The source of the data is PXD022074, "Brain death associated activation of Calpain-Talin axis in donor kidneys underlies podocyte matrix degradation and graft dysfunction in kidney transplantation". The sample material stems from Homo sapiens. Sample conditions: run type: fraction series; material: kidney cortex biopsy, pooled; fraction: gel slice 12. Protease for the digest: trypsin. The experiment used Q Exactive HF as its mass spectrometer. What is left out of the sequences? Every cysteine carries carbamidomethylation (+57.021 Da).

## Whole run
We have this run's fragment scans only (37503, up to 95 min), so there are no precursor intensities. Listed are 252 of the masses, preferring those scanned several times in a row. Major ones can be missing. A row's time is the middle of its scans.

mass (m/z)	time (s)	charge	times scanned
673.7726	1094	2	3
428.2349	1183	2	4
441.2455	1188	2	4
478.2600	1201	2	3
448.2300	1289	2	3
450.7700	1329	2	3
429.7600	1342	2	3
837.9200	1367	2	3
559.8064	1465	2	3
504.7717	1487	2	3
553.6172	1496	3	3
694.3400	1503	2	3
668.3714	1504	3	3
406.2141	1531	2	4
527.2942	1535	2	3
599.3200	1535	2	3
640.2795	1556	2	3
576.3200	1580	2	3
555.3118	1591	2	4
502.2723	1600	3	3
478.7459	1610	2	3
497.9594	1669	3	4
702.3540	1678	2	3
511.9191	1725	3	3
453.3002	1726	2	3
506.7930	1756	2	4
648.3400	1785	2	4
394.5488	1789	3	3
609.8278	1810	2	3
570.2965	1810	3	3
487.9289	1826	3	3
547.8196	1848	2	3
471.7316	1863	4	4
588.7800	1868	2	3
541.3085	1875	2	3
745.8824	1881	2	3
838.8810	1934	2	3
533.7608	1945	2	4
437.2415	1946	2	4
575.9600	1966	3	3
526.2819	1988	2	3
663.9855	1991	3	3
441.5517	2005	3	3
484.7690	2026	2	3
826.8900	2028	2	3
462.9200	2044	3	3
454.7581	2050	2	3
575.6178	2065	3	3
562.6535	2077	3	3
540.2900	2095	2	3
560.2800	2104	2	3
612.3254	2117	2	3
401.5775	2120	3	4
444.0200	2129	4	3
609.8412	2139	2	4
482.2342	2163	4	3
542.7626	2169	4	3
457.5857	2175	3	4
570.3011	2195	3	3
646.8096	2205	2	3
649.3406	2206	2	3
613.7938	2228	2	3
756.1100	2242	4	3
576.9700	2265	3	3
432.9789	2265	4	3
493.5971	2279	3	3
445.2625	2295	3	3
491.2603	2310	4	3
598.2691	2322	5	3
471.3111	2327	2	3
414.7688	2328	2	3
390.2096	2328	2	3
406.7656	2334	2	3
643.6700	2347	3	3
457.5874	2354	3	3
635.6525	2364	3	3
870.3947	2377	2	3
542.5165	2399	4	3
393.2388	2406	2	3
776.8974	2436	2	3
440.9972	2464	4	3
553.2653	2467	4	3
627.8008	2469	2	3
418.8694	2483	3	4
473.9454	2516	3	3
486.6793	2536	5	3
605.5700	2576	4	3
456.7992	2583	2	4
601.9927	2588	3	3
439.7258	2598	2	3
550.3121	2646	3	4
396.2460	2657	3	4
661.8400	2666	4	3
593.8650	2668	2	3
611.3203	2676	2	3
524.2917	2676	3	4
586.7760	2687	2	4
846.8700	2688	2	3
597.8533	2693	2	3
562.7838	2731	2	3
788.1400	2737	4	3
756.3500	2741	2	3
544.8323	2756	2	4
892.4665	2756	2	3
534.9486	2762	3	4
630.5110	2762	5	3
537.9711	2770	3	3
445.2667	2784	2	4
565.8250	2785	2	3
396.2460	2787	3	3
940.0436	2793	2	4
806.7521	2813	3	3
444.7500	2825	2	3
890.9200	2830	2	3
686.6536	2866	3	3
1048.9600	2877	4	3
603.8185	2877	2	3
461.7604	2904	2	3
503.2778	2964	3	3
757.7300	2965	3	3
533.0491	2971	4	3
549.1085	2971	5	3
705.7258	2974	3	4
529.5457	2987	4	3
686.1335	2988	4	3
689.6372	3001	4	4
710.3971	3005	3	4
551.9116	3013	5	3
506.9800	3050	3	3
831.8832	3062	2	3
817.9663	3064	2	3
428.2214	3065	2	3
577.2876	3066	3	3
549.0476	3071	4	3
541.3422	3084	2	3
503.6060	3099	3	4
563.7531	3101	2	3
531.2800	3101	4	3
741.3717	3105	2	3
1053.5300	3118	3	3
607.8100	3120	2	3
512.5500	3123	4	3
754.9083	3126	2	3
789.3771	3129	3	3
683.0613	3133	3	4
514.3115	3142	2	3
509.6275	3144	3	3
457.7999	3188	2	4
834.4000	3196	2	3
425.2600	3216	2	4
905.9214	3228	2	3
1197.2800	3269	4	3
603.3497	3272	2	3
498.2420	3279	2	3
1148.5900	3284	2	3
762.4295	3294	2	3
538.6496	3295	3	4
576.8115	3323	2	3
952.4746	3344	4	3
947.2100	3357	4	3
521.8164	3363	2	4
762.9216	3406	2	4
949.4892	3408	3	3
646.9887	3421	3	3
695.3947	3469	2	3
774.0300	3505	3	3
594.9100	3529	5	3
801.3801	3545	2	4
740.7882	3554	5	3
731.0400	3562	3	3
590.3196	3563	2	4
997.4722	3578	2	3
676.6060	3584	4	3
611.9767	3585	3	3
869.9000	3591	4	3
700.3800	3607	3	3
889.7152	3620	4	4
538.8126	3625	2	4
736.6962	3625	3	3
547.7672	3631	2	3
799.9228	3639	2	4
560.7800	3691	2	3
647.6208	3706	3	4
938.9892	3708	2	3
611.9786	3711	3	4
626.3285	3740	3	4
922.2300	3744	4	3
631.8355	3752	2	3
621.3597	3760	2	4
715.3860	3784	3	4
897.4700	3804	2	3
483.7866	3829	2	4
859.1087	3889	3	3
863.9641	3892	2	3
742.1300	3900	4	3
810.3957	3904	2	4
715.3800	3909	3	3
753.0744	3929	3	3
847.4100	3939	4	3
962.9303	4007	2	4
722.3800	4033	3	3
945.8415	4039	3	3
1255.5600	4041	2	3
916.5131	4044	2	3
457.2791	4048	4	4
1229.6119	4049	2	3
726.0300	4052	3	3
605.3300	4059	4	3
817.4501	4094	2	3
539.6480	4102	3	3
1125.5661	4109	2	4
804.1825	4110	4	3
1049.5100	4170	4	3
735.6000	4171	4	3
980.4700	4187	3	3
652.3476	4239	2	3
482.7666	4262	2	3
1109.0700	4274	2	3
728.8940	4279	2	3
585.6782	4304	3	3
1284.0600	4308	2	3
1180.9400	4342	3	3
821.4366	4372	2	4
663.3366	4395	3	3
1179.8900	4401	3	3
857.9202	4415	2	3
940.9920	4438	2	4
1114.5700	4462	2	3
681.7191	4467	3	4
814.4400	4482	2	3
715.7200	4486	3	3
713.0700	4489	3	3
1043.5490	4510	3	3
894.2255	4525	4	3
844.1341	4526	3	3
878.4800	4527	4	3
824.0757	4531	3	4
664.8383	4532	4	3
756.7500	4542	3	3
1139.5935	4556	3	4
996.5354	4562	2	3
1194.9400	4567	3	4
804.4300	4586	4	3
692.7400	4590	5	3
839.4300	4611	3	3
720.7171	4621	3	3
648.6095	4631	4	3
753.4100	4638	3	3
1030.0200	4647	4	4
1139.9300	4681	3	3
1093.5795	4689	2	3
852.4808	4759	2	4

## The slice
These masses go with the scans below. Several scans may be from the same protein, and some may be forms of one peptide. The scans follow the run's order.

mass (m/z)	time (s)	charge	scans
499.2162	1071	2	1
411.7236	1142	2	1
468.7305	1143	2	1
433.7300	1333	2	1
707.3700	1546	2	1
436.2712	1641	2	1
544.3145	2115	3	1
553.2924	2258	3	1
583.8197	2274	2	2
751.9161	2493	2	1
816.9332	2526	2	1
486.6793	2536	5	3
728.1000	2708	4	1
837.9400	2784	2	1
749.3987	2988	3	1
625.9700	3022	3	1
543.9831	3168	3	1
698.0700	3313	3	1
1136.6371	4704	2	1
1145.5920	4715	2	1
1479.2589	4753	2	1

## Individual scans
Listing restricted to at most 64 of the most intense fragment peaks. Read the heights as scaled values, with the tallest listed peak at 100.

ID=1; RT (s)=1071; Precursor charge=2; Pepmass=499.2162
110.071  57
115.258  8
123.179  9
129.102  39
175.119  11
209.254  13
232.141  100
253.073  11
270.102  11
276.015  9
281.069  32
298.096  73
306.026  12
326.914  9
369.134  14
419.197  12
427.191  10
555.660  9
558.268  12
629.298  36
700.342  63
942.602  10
Sequences that fit:
1. CHAANPN[+0.9840]GR [99%]
Source protein: Fibrinogen beta chain (FGB, P02675)
Assignments: 232.14 -> y2 | 298.10 -> b2 | 700.34 -> y7 | 110.07 -> immonium H | 629.30 -> y6 | 369.13 -> b3 | 419.20 -> y8^2 | 558.27 -> y5 | 270.10 -> a2 | 175.12 -> y1 | 427.19 -> y4-17

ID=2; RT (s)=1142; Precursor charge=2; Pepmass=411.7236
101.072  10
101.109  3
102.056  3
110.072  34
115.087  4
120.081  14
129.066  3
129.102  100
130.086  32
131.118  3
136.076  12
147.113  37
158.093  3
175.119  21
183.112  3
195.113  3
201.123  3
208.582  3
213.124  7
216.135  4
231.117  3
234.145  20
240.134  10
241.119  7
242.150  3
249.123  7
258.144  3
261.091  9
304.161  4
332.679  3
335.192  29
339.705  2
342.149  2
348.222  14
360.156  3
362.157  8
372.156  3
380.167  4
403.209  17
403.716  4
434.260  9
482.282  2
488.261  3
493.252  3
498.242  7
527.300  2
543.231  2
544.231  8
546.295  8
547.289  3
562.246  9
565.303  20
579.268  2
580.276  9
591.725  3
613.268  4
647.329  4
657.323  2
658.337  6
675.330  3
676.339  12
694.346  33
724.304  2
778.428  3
Sequences that fit:
1. KEMVTSK [99%]
Source protein: EH domain-containing protein 4 (EHD4, Q9H223)
Assignments: 129.10 -> y1-18 | 147.11 -> y1 | 694.35 -> y6 | 130.09 -> y1-17 | 335.19 -> y3 | 234.15 -> y2 | 565.30 -> y5 | 403.21 -> prec-17^2 | 676.34 -> b6 | 240.13 -> b2-18 | 434.26 -> y4 | 241.12 -> b2-17 | 216.14 -> y2-18 | 258.14 -> b2 | 547.29 -> y5-18 | 102.06 -> immonium E | 360.16 -> internal EMV | 372.16 -> b3-17 | 101.11 -> a1 | 488.26 -> b4 | 342.15 -> internal EMV-18

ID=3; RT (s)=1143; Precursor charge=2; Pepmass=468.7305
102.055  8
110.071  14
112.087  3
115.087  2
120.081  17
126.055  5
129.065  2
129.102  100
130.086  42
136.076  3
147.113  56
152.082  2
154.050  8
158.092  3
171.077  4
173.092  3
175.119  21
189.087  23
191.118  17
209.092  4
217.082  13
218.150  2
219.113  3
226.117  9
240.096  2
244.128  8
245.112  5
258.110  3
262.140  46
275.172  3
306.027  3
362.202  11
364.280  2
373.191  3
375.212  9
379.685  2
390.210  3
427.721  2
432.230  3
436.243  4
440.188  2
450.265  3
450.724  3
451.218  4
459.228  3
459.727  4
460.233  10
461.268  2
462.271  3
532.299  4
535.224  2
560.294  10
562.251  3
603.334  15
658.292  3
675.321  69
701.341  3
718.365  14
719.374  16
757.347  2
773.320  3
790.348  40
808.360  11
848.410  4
Sequences that fit:
1. AFRGQDDK [99%]
Source protein: EH domain-containing protein 4 (EHD4, Q9H223)
Assignments: 129.10 -> y1-18 | 675.32 -> b6 | 147.11 -> y1 | 262.14 -> y2 | 130.09 -> y1-17 | 790.35 -> b7 | 120.08 -> immonium F | 191.12 -> a2 | 560.29 -> b5 | 375.21 -> b3 | 244.13 -> y2-18 | 245.11 -> y2-17 | 459.73 -> prec-18^2 | 532.30 -> a5 | 112.09 -> immonium R-17 | 658.29 -> b6-17 | 562.25 -> y5 | 773.32 -> b7-17 | 219.11 -> b2

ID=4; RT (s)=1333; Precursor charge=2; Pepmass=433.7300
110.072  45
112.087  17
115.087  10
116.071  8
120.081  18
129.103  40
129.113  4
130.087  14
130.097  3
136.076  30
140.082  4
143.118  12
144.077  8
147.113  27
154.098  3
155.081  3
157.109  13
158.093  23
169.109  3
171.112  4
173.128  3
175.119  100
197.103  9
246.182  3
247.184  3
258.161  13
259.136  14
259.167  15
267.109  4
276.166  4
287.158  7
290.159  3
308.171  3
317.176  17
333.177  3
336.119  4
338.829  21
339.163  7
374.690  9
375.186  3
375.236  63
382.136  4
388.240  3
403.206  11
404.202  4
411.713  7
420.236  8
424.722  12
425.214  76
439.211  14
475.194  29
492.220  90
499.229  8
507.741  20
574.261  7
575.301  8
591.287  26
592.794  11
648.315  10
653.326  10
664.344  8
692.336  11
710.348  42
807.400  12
Sequences that fit:
1. RGYDVTR [99%]
Source protein: NADP-dependent malic enzyme, mitochondrial (ME3, Q16798)
Assignments: 175.12 -> y1 | 492.22 -> b4 | 425.21 -> prec-17^2 | 375.24 -> y3 | 710.35 -> y6 | 136.08 -> immonium Y | 475.19 -> b4-17 | 591.29 -> b5 | 158.09 -> y1-17 | 112.09 -> immonium R-17 | 157.11 -> y1-18 | 424.72 -> prec-18^2 | 692.34 -> b6 | 653.33 -> y5 | 197.10 -> b2-17 | 664.34 -> a6 | 574.26 -> b5-17 | 336.12 -> internal GYD | 276.17 -> y2 | 129.11 -> a1

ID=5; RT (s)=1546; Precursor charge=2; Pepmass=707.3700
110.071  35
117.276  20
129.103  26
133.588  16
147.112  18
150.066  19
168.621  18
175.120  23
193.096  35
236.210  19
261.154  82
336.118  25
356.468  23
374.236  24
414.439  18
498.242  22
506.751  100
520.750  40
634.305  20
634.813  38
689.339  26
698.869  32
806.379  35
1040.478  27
Sequences that fit:
1. GYDVTRNPHLNK [90%]
Source protein: NADP-dependent malic enzyme, mitochondrial (ME3, Q16798)
Assignments: 261.15 -> y2 | 520.75 -> b9^2 | 806.38 -> b7 | 193.10 -> a2 | 110.07 -> immonium H | 1040.48 -> b9 | 129.10 -> y1-18 | 336.12 -> b3 | 374.24 -> y3 | 634.31 -> b11^2 | 147.11 -> y1

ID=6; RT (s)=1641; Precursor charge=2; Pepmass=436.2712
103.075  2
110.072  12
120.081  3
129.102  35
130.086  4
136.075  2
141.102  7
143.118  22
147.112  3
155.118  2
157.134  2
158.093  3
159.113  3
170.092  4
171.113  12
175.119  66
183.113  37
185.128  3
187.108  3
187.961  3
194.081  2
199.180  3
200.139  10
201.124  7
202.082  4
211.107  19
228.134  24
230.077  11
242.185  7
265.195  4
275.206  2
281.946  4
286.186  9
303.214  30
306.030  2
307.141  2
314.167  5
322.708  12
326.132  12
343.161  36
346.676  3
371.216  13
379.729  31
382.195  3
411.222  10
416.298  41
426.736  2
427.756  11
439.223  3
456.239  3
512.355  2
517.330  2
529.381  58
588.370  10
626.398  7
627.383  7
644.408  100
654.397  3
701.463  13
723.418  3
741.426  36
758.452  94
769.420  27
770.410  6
Sequences that fit:
1. LNDLIKR [99%]
Source protein: EH domain-containing protein 1 (EHD1, Q9H4M9) (or a close relative)
Assignments: 644.41 -> y5 | 758.45 -> y6 | 175.12 -> y1 | 529.38 -> y4 | 416.30 -> y3 | 741.43 -> y6-17 | 343.16 -> b3 | 379.73 -> y6^2 | 303.21 -> y2 | 228.13 -> b2 | 211.11 -> b2-17 | 371.22 -> y6-17^2 | 326.13 -> b3-17 | 322.71 -> y5^2 | 230.08 -> internal ND | 427.76 -> prec-17^2 | 200.14 -> a2 | 286.19 -> y2-17 | 242.19 -> internal IK | 627.38 -> y5-17 | 626.40 -> y5-18 | 202.08 -> internal ND-28 | 265.20 -> y4^2 | 158.09 -> y1-17 | 439.22 -> b4-17 | 512.36 -> y4-17

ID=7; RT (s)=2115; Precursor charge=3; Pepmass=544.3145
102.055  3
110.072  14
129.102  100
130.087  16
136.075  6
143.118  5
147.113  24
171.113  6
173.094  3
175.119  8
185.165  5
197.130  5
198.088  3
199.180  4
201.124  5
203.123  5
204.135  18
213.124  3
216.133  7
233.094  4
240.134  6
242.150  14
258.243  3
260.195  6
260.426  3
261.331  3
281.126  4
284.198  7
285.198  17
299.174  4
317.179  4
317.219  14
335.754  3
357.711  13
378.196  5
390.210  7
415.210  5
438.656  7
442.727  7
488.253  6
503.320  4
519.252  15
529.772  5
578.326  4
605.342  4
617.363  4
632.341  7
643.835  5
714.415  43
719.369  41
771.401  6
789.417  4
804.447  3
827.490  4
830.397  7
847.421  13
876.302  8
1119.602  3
Sequences that fit:
1. KEMVTSKLPNSVLGK [90%]
Source protein: EH domain-containing protein 4 (EHD4, Q9H223)
Assignments: 129.10 -> y1-18 | 714.42 -> y7 | 147.11 -> y1 | 204.14 -> y2 | 130.09 -> y1-17 | 317.22 -> y3 | 357.71 -> y7^2 | 488.25 -> b4 | 240.13 -> b2-18 | 503.32 -> y5 | 617.36 -> y6 | 102.06 -> immonium E

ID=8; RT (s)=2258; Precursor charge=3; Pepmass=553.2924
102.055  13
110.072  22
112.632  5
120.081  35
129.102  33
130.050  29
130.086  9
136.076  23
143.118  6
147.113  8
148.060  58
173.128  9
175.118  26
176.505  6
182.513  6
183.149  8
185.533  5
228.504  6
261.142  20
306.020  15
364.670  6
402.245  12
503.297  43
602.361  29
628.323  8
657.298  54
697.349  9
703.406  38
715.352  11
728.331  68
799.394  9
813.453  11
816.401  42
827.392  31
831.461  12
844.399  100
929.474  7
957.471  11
Sequences that fit:
1. ERAGGADAVQTVTGGLR [99%]
Source protein: EH domain-containing protein 4 (EHD4, Q9H223)
Assignments: 728.33 -> b8 | 657.30 -> b7 | 503.30 -> y5 | 703.41 -> y7 | 827.39 -> b9 | 602.36 -> y6 | 175.12 -> y1 | 102.06 -> a1 | 402.25 -> y4 | 831.46 -> y8 | 813.45 -> y8-18 | 364.67 -> b8^2

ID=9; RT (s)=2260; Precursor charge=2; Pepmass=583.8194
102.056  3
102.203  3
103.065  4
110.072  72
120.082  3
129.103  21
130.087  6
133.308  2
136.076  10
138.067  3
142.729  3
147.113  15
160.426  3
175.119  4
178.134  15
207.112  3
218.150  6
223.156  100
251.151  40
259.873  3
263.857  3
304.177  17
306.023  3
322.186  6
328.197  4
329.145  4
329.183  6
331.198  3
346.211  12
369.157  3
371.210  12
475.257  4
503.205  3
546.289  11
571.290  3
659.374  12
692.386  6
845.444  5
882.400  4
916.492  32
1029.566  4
Sequences that fit:
1. HIAWLAEQAK [99%]
Source protein: Beta-2-syntrophin (SNTB2, Q13425)
Assignments: 223.16 -> a2 | 110.07 -> immonium H | 251.15 -> b2 | 916.49 -> y8 | 129.10 -> y1-18 | 304.18 -> b3-18 | 147.11 -> y1 | 371.21 -> internal IAW | 346.21 -> y3 | 659.37 -> y6 | 546.29 -> y5 | 218.15 -> y2 | 692.39 -> b6 | 329.18 -> y3-17 | 130.09 -> y1-17 | 322.19 -> b3 | 845.44 -> y7 | 475.26 -> y4 | 1029.57 -> y9 | 328.20 -> y3-18 | 329.15 -> internal AEQ | 102.06 -> immonium E

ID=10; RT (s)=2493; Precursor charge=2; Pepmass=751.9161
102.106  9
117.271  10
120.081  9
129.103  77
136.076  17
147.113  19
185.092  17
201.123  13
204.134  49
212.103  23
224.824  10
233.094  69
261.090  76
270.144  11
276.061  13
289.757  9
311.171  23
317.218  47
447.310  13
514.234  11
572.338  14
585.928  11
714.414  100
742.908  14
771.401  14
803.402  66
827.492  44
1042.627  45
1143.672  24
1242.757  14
Against scan 7, the neutral mass is about 128.10 Da lighter. Recurring here: scan 7's y1, y2, y3 and y7.
Sequences that fit:
1. EMVTSKLPNSVLGK [99%]
Source protein: EH domain-containing protein 4 (EHD4, Q9H223)
Assignments: 714.41 -> y7 | 129.10 -> y1-18 | 261.09 -> b2 | 233.09 -> a2 | 204.13 -> y2 | 317.22 -> y3 | 1042.63 -> y10 | 827.49 -> y8 | 1143.67 -> y11 | 212.10 -> internal PN | 147.11 -> y1 | 742.91 -> prec-18^2 | 771.40 -> b7-18 | 572.34 -> y11^2 | 201.12 -> internal VT

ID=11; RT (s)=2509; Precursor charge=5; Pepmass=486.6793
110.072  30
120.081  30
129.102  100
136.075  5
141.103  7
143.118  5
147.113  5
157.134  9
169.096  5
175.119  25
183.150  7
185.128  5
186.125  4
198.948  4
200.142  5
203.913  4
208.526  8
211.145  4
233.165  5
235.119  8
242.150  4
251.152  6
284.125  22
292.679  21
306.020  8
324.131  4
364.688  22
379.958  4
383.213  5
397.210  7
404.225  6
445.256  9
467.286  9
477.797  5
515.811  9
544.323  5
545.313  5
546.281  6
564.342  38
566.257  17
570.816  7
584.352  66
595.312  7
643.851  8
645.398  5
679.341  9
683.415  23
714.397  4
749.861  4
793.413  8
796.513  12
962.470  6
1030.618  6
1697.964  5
Sequences that fit:
1. VKLEGHELPADLPPHLVPPSKR [90%]
Source protein: EH domain-containing protein 1 (EHD1, Q9H4M9)
Assignments: 584.35 -> y5 | 564.34 -> y10^2 | 110.07 -> immonium H | 175.12 -> y1 | 683.42 -> y6 | 284.13 -> internal PAD | 292.68 -> y5^2 | 796.51 -> y7 | 467.29 -> y8^2 | 515.81 -> y9^2 | 445.26 -> internal LPPH | 235.12 -> internal PH | 793.41 -> b7 | 141.10 -> internal PA-28 | 397.21 -> b7^2 | 595.31 -> b11^2 | 1030.62 -> y9 | 251.15 -> internal HL | 544.32 -> internal PPHLV | 169.10 -> internal PA | 211.15 -> b2-17 | 324.13 -> internal EGH

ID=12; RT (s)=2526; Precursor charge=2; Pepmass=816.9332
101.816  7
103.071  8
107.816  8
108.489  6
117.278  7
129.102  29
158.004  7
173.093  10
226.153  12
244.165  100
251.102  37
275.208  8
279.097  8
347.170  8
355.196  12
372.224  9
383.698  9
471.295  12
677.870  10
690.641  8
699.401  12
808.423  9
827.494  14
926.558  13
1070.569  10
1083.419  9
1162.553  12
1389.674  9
Sequences that fit:
1. DYSGQGVVKLDVQPK [99%]
Source protein: WD repeat-containing protein 1 (WDR1, O75083)
Assignments: 244.17 -> y2 | 251.10 -> a2 | 129.10 -> y1-18 | 827.49 -> y7 | 926.56 -> y8 | 226.15 -> y2-18 | 1162.55 -> b11 | 699.40 -> y6 | 471.30 -> y4 | 355.20 -> y3-17 | 808.42 -> prec-17^2 | 1389.67 -> b13 | 372.22 -> y3 | 279.10 -> b2

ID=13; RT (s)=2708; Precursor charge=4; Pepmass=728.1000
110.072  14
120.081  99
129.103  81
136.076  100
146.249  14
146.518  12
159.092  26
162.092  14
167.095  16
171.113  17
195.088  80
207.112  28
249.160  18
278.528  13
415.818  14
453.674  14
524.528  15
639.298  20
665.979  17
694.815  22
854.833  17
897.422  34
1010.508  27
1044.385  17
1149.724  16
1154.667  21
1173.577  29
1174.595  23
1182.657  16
Sequences that fit:
1. FSPDGNRFATASADGQIYIYDGKTGEK with an M+1 precursor [50%]
2. FSPDGN[+0.9840]RFATASADGQIYIYDGKTGEK [5%]
Either deamidation, or the instrument picked a heavier isotope.
Source protein: WD repeat-containing protein 1 (WDR1, O75083), if the peptide is right
Assignments (first sequence): 136.08 -> immonium Y | 120.08 -> immonium F | 129.10 -> y1-18 | 897.42 -> y8 | 1173.58 -> y10 | 207.11 -> a2 | 1010.51 -> y9 | 167.10 -> y3^2

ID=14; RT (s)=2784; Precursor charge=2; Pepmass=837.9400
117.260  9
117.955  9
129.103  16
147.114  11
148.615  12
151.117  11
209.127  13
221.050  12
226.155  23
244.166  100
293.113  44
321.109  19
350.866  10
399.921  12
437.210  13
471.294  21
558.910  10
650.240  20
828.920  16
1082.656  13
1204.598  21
Sequences that fit:
1. [+42.0106]-DYSGQGVVKLDVQPK [40%]
Source protein: WD repeat-containing protein 1 (WDR1, O75083), if the peptide is right
Assignments: 244.17 -> y2 | 293.11 -> a2 | 226.16 -> y2-18 | 471.29 -> y4 | 1204.60 -> b11 | 650.24 -> b6 | 321.11 -> b2 | 828.92 -> prec-18^2 | 129.10 -> y1-18 | 1082.66 -> y10 | 147.11 -> y1

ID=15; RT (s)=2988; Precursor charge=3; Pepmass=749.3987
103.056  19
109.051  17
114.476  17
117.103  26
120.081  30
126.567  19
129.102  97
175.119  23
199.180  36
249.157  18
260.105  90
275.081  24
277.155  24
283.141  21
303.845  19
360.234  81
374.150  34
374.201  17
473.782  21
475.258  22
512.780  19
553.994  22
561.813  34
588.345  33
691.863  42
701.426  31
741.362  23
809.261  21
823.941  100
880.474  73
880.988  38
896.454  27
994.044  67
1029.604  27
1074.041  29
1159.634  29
Sequences that fit:
1. VCNLIDSGTKEGASILLDGRK [99%]
Source protein: Methylmalonate-semialdehyde/malonate-semialdehyde dehydrogenase [acylating], mitochondrial (ALDH6A1, Q02252)
Assignments: 823.94 -> y16^2 | 129.10 -> y1-18 | 260.11 -> b2 | 360.23 -> y3 | 880.47 -> y17^2 | 994.04 -> y19^2 | 374.15 -> b3 | 588.35 -> y5 | 701.43 -> y6 | 1074.04 -> y20^2 | 1029.60 -> y10 | 275.08 -> internal CN | 475.26 -> y4 | 374.20 -> internal SGTK

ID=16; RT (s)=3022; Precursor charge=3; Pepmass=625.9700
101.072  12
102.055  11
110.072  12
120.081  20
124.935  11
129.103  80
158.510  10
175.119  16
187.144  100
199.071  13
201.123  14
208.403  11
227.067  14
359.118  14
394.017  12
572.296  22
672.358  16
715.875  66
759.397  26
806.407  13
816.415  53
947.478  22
Sequences that fit:
1. EN[+0.9840]GGSSSILYRYPFER [85%]
Source protein: Beta-2-syntrophin (SNTB2, Q13425)
Assignments: 715.88 -> y11^2 | 816.42 -> y14^2 | 759.40 -> y12^2 | 572.30 -> y8^2 | 120.08 -> immonium F | 672.36 -> y10^2 | 175.12 -> y1 | 201.12 -> internal SI | 359.12 -> b4 | 227.07 -> b2-18 | 102.06 -> a1

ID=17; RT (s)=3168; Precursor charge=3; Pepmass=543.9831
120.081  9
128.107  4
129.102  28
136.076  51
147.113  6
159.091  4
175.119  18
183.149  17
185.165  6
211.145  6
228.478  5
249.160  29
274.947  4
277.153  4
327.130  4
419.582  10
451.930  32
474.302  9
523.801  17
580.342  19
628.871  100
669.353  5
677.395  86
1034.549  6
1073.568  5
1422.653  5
Sequences that fit:
1. LYPPLSTIRDVSLR [90%]
Source protein: NADP-dependent malic enzyme, mitochondrial (ME3, Q16798)
Assignments: 628.87 -> y11^2 | 677.40 -> y12^2 | 136.08 -> immonium Y | 451.93 -> y12^3 | 249.16 -> a2 | 580.34 -> y10^2 | 175.12 -> y1 | 183.15 -> internal PL-28 | 523.80 -> y9^2 | 419.58 -> y11^3 | 474.30 -> y4 | 211.15 -> internal PL | 277.15 -> b2

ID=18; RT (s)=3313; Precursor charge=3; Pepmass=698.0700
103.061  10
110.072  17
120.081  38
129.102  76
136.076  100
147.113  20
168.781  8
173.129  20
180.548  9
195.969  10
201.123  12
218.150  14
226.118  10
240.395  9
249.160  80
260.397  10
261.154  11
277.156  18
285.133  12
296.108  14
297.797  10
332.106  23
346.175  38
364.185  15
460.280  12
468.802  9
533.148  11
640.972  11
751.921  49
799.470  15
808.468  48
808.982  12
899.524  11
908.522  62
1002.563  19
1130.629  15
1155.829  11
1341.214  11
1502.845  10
Sequences that fit:
1. LYSILGTTLKDEGKLLEAK [99%]
Source protein: WD repeat-containing protein 1 (WDR1, O75083)
Assignments: 136.08 -> immonium Y | 249.16 -> a2 | 129.10 -> y1-18 | 908.52 -> y17^2 | 751.92 -> y14^2 | 808.47 -> y15^2 | 346.18 -> b3-18 | 147.11 -> y1 | 1002.56 -> y9 | 277.16 -> b2 | 364.19 -> b3 | 1130.63 -> y10 | 799.47 -> y15-18^2 | 218.15 -> y2 | 460.28 -> y4 | 201.12 -> y2-17 | 899.52 -> y17-18^2 | 1502.85 -> y14

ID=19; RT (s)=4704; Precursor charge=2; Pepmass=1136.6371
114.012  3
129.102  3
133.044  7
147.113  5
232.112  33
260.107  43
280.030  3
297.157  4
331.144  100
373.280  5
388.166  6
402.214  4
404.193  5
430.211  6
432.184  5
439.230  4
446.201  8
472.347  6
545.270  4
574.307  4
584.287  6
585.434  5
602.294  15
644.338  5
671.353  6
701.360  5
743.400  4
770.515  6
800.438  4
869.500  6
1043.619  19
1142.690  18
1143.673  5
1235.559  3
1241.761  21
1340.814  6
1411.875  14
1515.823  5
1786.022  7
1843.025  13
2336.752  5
Sequences that fit:
1. CVAVGPGGYAVVVCIGQIVLLK [99%]
Source protein: WD repeat-containing protein 1 (WDR1, O75083)
Assignments: 331.14 -> b3 | 260.11 -> b2 | 232.11 -> a2 | 1241.76 -> y11 | 1043.62 -> y9 | 1142.69 -> y10 | 1411.88 -> y13 | 1843.03 -> y18 | 446.20 -> internal PGGYA | 1786.02 -> y17 | 133.04 -> a1 | 430.21 -> b4 | 1340.81 -> y12 | 584.29 -> b6 | 770.52 -> y7 | 472.35 -> y4 | 585.43 -> y5 | 373.28 -> y3 | 147.11 -> y1 | 402.21 -> a4 | 545.27 -> internal PGGYAV | 129.10 -> y1-18

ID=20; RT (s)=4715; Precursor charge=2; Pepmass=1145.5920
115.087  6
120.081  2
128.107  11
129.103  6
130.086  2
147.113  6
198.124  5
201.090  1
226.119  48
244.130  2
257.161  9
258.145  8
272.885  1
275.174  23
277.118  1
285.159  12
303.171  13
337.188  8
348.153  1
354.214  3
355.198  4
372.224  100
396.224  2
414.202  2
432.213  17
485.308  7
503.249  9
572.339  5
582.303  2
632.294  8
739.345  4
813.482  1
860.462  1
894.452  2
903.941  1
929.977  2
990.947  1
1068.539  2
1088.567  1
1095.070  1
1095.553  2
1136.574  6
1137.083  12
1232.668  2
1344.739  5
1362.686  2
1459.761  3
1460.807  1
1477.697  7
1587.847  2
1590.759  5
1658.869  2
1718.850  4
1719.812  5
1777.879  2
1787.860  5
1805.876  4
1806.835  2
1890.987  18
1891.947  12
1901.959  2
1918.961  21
Sequences that fit:
1. [+42.0106]-LFEAEAQDLFRDIQSLPQK [85%]
Source protein: EH domain-containing protein 4 (EHD4, Q9H223)
Assignments: 372.22 -> y3 | 226.12 -> internal PQ | 275.17 -> y2 | 1918.96 -> b16 | 432.21 -> b3 | 303.17 -> b2 | 285.16 -> b2-18 | 1137.08 -> prec-17^2 | 128.11 -> a1 | 257.16 -> y2-18 | 503.25 -> b4 | 258.15 -> y2-17 | 632.29 -> b5 | 1477.70 -> b12 | 485.31 -> y4 | 147.11 -> y1 | 1136.57 -> prec-18^2 | 129.10 -> y1-18 | 1344.74 -> y11 | 198.12 -> internal PQ-28 | 1590.76 -> b13 | 1787.86 -> b15-18 | 572.34 -> y5 | 1805.88 -> b15 | 1718.85 -> b14 | 739.35 -> b12^2 | 355.20 -> y3-17 | 354.21 -> y3-18 | 1658.87 -> y14 | 120.08 -> immonium F | 894.45 -> y15^2 | 1901.96 -> b16-17 | 1587.85 -> y13 | 130.09 -> y1-17 | 1362.69 -> b11 | 929.98 -> y16^2 | 414.20 -> b3-18 | 1777.88 -> a15 | 348.15 -> internal FEA | 277.12 -> internal FE | 813.48 -> y7

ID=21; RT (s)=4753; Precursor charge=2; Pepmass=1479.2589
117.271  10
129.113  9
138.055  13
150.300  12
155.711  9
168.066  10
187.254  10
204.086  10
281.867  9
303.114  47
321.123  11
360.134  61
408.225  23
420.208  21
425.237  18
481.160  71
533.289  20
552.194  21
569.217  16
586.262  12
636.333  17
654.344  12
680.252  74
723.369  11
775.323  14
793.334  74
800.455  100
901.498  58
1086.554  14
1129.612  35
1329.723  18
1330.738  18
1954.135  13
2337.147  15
Sequences that fit:
1. [+42.0106]-FMCAQLPNPVLDSISIIDTPGILSGEK [40%]
Source protein: EH domain-containing protein 1 (EHD1, Q9H4M9), if the peptide is right
Assignments: 800.46 -> y8 | 680.25 -> b5 | 793.33 -> b6 | 481.16 -> b3 | 360.13 -> internal CAQ | 901.50 -> y9 | 303.11 -> b2-18 | 1129.61 -> y11 | 408.23 -> internal PNPV | 552.19 -> b4 | 420.21 -> y4 | 533.29 -> y5 | 425.24 -> internal PVLD | 1329.72 -> y13 | 636.33 -> internal PNPVLD | 775.32 -> b6-18 | 321.12 -> b2

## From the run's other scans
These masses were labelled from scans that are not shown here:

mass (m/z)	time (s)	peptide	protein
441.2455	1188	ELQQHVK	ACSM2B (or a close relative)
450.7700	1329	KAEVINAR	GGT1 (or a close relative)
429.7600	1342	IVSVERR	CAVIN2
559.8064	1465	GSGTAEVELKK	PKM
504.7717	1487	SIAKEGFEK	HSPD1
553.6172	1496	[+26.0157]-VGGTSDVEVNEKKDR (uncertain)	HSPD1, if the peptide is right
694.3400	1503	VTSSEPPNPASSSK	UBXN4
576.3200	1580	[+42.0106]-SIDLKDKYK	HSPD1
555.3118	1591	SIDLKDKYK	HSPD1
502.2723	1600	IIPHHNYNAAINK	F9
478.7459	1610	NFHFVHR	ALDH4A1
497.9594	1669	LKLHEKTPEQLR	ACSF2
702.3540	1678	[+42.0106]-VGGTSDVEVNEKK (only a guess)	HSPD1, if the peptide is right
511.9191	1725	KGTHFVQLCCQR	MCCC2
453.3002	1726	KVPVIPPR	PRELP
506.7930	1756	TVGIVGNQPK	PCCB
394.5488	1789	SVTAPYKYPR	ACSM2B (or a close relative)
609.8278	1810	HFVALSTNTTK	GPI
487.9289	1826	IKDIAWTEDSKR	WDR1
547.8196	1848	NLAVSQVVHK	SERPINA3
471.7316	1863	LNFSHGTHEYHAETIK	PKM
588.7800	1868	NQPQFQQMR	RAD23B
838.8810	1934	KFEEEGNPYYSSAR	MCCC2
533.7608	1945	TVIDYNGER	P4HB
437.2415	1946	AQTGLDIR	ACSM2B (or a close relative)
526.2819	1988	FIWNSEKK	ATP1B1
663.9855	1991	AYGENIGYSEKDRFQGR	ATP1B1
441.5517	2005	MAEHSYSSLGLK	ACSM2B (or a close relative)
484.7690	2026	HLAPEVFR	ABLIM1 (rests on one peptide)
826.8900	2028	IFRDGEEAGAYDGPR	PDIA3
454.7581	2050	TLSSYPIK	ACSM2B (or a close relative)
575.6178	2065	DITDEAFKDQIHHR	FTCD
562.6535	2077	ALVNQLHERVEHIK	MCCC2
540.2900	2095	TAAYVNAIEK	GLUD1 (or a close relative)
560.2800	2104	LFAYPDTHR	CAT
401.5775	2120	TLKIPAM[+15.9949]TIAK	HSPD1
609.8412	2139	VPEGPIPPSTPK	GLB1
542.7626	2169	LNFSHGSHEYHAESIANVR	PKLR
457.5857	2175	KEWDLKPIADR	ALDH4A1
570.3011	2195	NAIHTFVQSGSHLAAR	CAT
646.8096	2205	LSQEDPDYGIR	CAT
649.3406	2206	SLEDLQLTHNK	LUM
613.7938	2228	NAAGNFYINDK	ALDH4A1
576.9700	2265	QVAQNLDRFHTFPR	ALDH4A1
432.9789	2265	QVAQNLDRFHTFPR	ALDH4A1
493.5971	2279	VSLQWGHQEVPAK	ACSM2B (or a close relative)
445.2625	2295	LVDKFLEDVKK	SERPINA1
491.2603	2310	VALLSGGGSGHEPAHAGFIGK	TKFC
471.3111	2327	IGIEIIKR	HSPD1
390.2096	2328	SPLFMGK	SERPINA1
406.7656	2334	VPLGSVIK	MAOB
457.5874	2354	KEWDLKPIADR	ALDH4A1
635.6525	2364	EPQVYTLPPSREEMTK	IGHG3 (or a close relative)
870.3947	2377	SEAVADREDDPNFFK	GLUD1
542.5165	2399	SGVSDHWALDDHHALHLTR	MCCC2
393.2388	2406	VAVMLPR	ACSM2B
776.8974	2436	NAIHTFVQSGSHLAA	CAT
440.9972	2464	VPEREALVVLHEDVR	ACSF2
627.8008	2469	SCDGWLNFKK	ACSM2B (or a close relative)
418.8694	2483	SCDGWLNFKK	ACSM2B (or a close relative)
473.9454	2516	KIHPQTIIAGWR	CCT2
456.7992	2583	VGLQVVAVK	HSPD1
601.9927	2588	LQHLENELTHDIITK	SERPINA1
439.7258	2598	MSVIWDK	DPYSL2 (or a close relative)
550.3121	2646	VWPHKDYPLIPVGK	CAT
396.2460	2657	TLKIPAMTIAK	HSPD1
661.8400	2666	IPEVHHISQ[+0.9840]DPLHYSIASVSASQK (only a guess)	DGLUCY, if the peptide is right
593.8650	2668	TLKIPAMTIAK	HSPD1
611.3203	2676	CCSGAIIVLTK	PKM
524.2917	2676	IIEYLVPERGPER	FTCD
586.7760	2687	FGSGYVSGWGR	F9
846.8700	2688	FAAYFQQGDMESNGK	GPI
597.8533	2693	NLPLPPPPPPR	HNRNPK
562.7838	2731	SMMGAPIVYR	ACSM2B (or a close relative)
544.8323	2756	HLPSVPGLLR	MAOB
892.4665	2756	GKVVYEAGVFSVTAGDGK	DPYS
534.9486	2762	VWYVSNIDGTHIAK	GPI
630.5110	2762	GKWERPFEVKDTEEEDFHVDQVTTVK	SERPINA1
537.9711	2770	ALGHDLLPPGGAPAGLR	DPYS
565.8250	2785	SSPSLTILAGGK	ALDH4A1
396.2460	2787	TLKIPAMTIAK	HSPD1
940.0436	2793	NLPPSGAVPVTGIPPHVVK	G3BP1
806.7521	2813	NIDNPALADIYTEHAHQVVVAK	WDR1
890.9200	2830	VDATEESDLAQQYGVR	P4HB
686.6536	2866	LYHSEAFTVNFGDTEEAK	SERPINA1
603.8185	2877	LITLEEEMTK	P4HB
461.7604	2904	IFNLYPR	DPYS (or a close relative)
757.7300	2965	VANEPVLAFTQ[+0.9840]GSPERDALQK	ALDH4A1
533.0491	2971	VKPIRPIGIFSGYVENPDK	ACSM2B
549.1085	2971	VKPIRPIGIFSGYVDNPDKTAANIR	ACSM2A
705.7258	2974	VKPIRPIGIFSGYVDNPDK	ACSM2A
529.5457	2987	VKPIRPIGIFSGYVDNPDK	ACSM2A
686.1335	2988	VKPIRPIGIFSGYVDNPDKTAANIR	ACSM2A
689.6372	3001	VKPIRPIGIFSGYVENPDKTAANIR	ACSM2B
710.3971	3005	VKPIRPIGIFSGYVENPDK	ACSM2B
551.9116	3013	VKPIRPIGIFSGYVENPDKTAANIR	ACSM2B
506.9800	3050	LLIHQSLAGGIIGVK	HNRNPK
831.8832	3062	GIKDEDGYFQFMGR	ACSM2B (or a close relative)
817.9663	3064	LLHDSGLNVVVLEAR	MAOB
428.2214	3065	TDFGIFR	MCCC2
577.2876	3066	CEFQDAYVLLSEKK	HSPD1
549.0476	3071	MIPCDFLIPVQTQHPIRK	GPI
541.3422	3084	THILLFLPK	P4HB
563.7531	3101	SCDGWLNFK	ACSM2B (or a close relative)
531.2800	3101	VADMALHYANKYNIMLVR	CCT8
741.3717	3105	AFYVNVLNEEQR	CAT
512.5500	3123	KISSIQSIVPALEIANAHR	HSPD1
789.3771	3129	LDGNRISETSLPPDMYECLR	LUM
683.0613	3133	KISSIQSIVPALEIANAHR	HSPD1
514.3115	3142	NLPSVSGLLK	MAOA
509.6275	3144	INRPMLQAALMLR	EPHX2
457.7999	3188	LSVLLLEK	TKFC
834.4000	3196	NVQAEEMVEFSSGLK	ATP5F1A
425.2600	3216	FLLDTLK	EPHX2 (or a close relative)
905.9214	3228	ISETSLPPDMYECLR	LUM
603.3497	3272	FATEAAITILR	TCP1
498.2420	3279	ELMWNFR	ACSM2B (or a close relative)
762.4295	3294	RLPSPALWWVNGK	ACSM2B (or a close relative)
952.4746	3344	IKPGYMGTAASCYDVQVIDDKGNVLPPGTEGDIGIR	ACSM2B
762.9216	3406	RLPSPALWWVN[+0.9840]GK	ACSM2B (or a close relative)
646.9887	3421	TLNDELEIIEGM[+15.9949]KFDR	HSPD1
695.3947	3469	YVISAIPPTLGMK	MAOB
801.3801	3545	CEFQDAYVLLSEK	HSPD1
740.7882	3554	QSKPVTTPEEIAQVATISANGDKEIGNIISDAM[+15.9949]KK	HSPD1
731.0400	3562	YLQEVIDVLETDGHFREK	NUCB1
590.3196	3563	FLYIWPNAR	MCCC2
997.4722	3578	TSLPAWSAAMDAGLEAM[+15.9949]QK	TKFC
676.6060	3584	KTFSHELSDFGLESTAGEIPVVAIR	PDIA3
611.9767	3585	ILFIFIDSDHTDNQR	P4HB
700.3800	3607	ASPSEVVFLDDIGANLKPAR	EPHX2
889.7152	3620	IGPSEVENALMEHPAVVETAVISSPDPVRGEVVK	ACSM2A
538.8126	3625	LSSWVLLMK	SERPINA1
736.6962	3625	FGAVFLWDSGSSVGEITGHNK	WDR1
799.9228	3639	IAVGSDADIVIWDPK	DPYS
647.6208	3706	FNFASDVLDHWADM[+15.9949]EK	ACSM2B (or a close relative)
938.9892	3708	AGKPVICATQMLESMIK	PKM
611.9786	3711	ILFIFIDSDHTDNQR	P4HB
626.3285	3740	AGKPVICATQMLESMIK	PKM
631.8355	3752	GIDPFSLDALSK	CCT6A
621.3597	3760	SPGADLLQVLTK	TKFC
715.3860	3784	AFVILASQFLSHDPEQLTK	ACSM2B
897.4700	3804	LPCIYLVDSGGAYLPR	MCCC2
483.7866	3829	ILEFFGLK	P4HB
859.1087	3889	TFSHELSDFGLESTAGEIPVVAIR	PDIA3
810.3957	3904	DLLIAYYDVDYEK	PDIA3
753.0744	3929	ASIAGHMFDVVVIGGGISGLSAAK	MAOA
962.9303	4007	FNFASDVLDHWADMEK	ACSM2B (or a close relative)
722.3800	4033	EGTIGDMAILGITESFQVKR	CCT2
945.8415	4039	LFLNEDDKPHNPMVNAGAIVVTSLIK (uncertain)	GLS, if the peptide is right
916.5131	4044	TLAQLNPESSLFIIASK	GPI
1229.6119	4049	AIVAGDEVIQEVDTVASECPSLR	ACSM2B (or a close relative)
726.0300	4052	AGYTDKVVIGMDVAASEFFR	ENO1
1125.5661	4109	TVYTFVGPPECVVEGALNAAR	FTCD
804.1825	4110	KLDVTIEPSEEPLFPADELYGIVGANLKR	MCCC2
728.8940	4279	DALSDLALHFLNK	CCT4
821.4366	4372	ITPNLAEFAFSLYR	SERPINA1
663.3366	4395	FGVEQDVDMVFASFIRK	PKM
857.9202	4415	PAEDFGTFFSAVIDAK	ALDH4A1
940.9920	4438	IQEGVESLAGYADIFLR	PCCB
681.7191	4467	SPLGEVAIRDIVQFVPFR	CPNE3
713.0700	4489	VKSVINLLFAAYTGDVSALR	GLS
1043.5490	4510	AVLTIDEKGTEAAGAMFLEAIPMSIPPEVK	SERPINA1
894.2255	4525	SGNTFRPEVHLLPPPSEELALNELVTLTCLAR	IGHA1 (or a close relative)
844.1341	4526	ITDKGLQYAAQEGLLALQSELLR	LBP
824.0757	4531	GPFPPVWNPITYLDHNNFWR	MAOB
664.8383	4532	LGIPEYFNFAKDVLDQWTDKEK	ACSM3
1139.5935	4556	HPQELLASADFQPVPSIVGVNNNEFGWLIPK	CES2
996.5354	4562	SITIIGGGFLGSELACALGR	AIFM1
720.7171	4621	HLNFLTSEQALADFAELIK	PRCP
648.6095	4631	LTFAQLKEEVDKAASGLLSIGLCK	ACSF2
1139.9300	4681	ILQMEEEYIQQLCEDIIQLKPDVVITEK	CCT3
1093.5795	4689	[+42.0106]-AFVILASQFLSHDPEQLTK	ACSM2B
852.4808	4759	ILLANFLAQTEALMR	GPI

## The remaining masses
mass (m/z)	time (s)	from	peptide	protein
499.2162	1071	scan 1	CHAANPN[+0.9840]GR	FGB
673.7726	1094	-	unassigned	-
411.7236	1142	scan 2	KEMVTSK	EHD4
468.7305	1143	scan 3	AFRGQDDK	EHD4
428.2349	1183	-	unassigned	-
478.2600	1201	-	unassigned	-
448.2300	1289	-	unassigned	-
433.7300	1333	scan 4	RGYDVTR	ME3
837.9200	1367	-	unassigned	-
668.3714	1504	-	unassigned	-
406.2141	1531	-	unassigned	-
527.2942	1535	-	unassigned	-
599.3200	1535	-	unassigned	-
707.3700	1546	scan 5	GYDVTRNPHLNK	ME3
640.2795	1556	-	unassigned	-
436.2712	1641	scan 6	LNDLIKR	EHD1 (or a close relative)
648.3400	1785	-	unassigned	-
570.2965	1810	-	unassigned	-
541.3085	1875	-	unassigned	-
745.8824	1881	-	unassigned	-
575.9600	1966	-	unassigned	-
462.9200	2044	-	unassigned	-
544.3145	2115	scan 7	KEMVTSKLPNSVLGK	EHD4
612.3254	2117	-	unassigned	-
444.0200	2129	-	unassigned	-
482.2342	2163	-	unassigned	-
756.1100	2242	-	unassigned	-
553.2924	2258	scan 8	ERAGGADAVQTVTGGLR	EHD4
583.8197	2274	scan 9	HIAWLAEQAK	SNTB2
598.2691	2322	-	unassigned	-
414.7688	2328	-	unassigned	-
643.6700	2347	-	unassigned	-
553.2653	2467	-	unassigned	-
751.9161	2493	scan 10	EMVTSKLPNSVLGK	EHD4
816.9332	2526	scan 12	DYSGQGVVKLDVQPK	WDR1
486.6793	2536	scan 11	VKLEGHELPADLPPHLVPPSKR	EHD1
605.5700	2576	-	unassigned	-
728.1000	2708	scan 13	FSPDGNRFATASADGQIYIYDGKTGEK with an M+1 precursor (uncertain)	WDR1, if the peptide is right
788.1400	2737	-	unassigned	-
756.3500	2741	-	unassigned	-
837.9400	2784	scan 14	[+42.0106]-DYSGQGVVKLDVQPK (only a guess)	WDR1, if the peptide is right
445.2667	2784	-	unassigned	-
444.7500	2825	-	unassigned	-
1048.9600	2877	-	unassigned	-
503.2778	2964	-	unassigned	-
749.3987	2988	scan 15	VCNLIDSGTKEGASILLDGRK	ALDH6A1
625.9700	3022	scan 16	EN[+0.9840]GGSSSILYRYPFER	SNTB2
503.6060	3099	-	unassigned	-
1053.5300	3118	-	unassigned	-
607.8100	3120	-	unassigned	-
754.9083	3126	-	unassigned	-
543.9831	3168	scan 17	LYPPLSTIRDVSLR	ME3
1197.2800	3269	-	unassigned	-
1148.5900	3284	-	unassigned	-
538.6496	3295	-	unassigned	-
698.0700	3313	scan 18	LYSILGTTLKDEGKLLEAK	WDR1
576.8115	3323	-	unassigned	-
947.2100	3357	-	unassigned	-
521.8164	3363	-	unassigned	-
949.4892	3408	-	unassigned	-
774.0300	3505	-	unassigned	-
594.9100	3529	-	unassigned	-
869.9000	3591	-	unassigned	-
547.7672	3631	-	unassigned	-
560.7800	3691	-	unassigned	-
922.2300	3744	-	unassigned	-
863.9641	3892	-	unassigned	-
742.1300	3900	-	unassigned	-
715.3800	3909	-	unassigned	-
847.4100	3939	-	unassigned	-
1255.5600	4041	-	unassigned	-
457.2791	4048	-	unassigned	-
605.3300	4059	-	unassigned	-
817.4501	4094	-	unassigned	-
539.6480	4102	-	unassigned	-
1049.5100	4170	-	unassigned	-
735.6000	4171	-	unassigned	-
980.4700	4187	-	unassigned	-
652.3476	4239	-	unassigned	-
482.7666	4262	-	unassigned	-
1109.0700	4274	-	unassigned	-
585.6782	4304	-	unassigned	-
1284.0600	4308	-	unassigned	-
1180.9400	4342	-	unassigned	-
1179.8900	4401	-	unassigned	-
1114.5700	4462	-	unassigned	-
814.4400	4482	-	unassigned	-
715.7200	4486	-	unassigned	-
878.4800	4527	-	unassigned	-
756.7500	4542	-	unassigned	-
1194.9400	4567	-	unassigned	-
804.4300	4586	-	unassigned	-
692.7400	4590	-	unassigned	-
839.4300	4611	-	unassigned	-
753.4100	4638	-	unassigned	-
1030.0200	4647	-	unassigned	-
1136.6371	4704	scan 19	CVAVGPGGYAVVVCIGQIVLLK	WDR1
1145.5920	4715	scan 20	[+42.0106]-LFEAEAQDLFRDIQSLPQK	EHD4
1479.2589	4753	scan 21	[+42.0106]-FMCAQLPNPVLDSISIIDTPGILSGEK (only a guess)	EHD1, if the peptide is right

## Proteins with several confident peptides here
- Scans 2, 3, 7, 8, 10 and 20: 6 peptides of EH domain-containing protein 4 (EHD4, Q9H223). These scans cover residues 13-29, 209-216, 273-291 and 472-486 of its 541 residues.
- Scans 4, 5 and 17: 3 peptides of NADP-dependent malic enzyme, mitochondrial (ME3, Q16798). These scans cover residues 49-61 and 534-547 of its 604 residues.
- Scans 6 and 11: 2 peptides of EH domain-containing protein 1 (EHD1, Q9H4M9). These scans cover residues 294-300 and 510-531 of its 534 residues. 1 of the peptides could also come from a close relative. Scan 21 may belong here too.
- Scans 9 and 16: 2 peptides of Beta-2-syntrophin (SNTB2, Q13425). These scans cover residues 328-337 and 472-487 of its 540 residues.
- Scans 12, 18 and 19: 3 peptides of WD repeat-containing protein 1 (WDR1, O75083). These scans cover residues 397-433 and 471-489 of its 606 residues. Scans 13 and 14 may belong here too.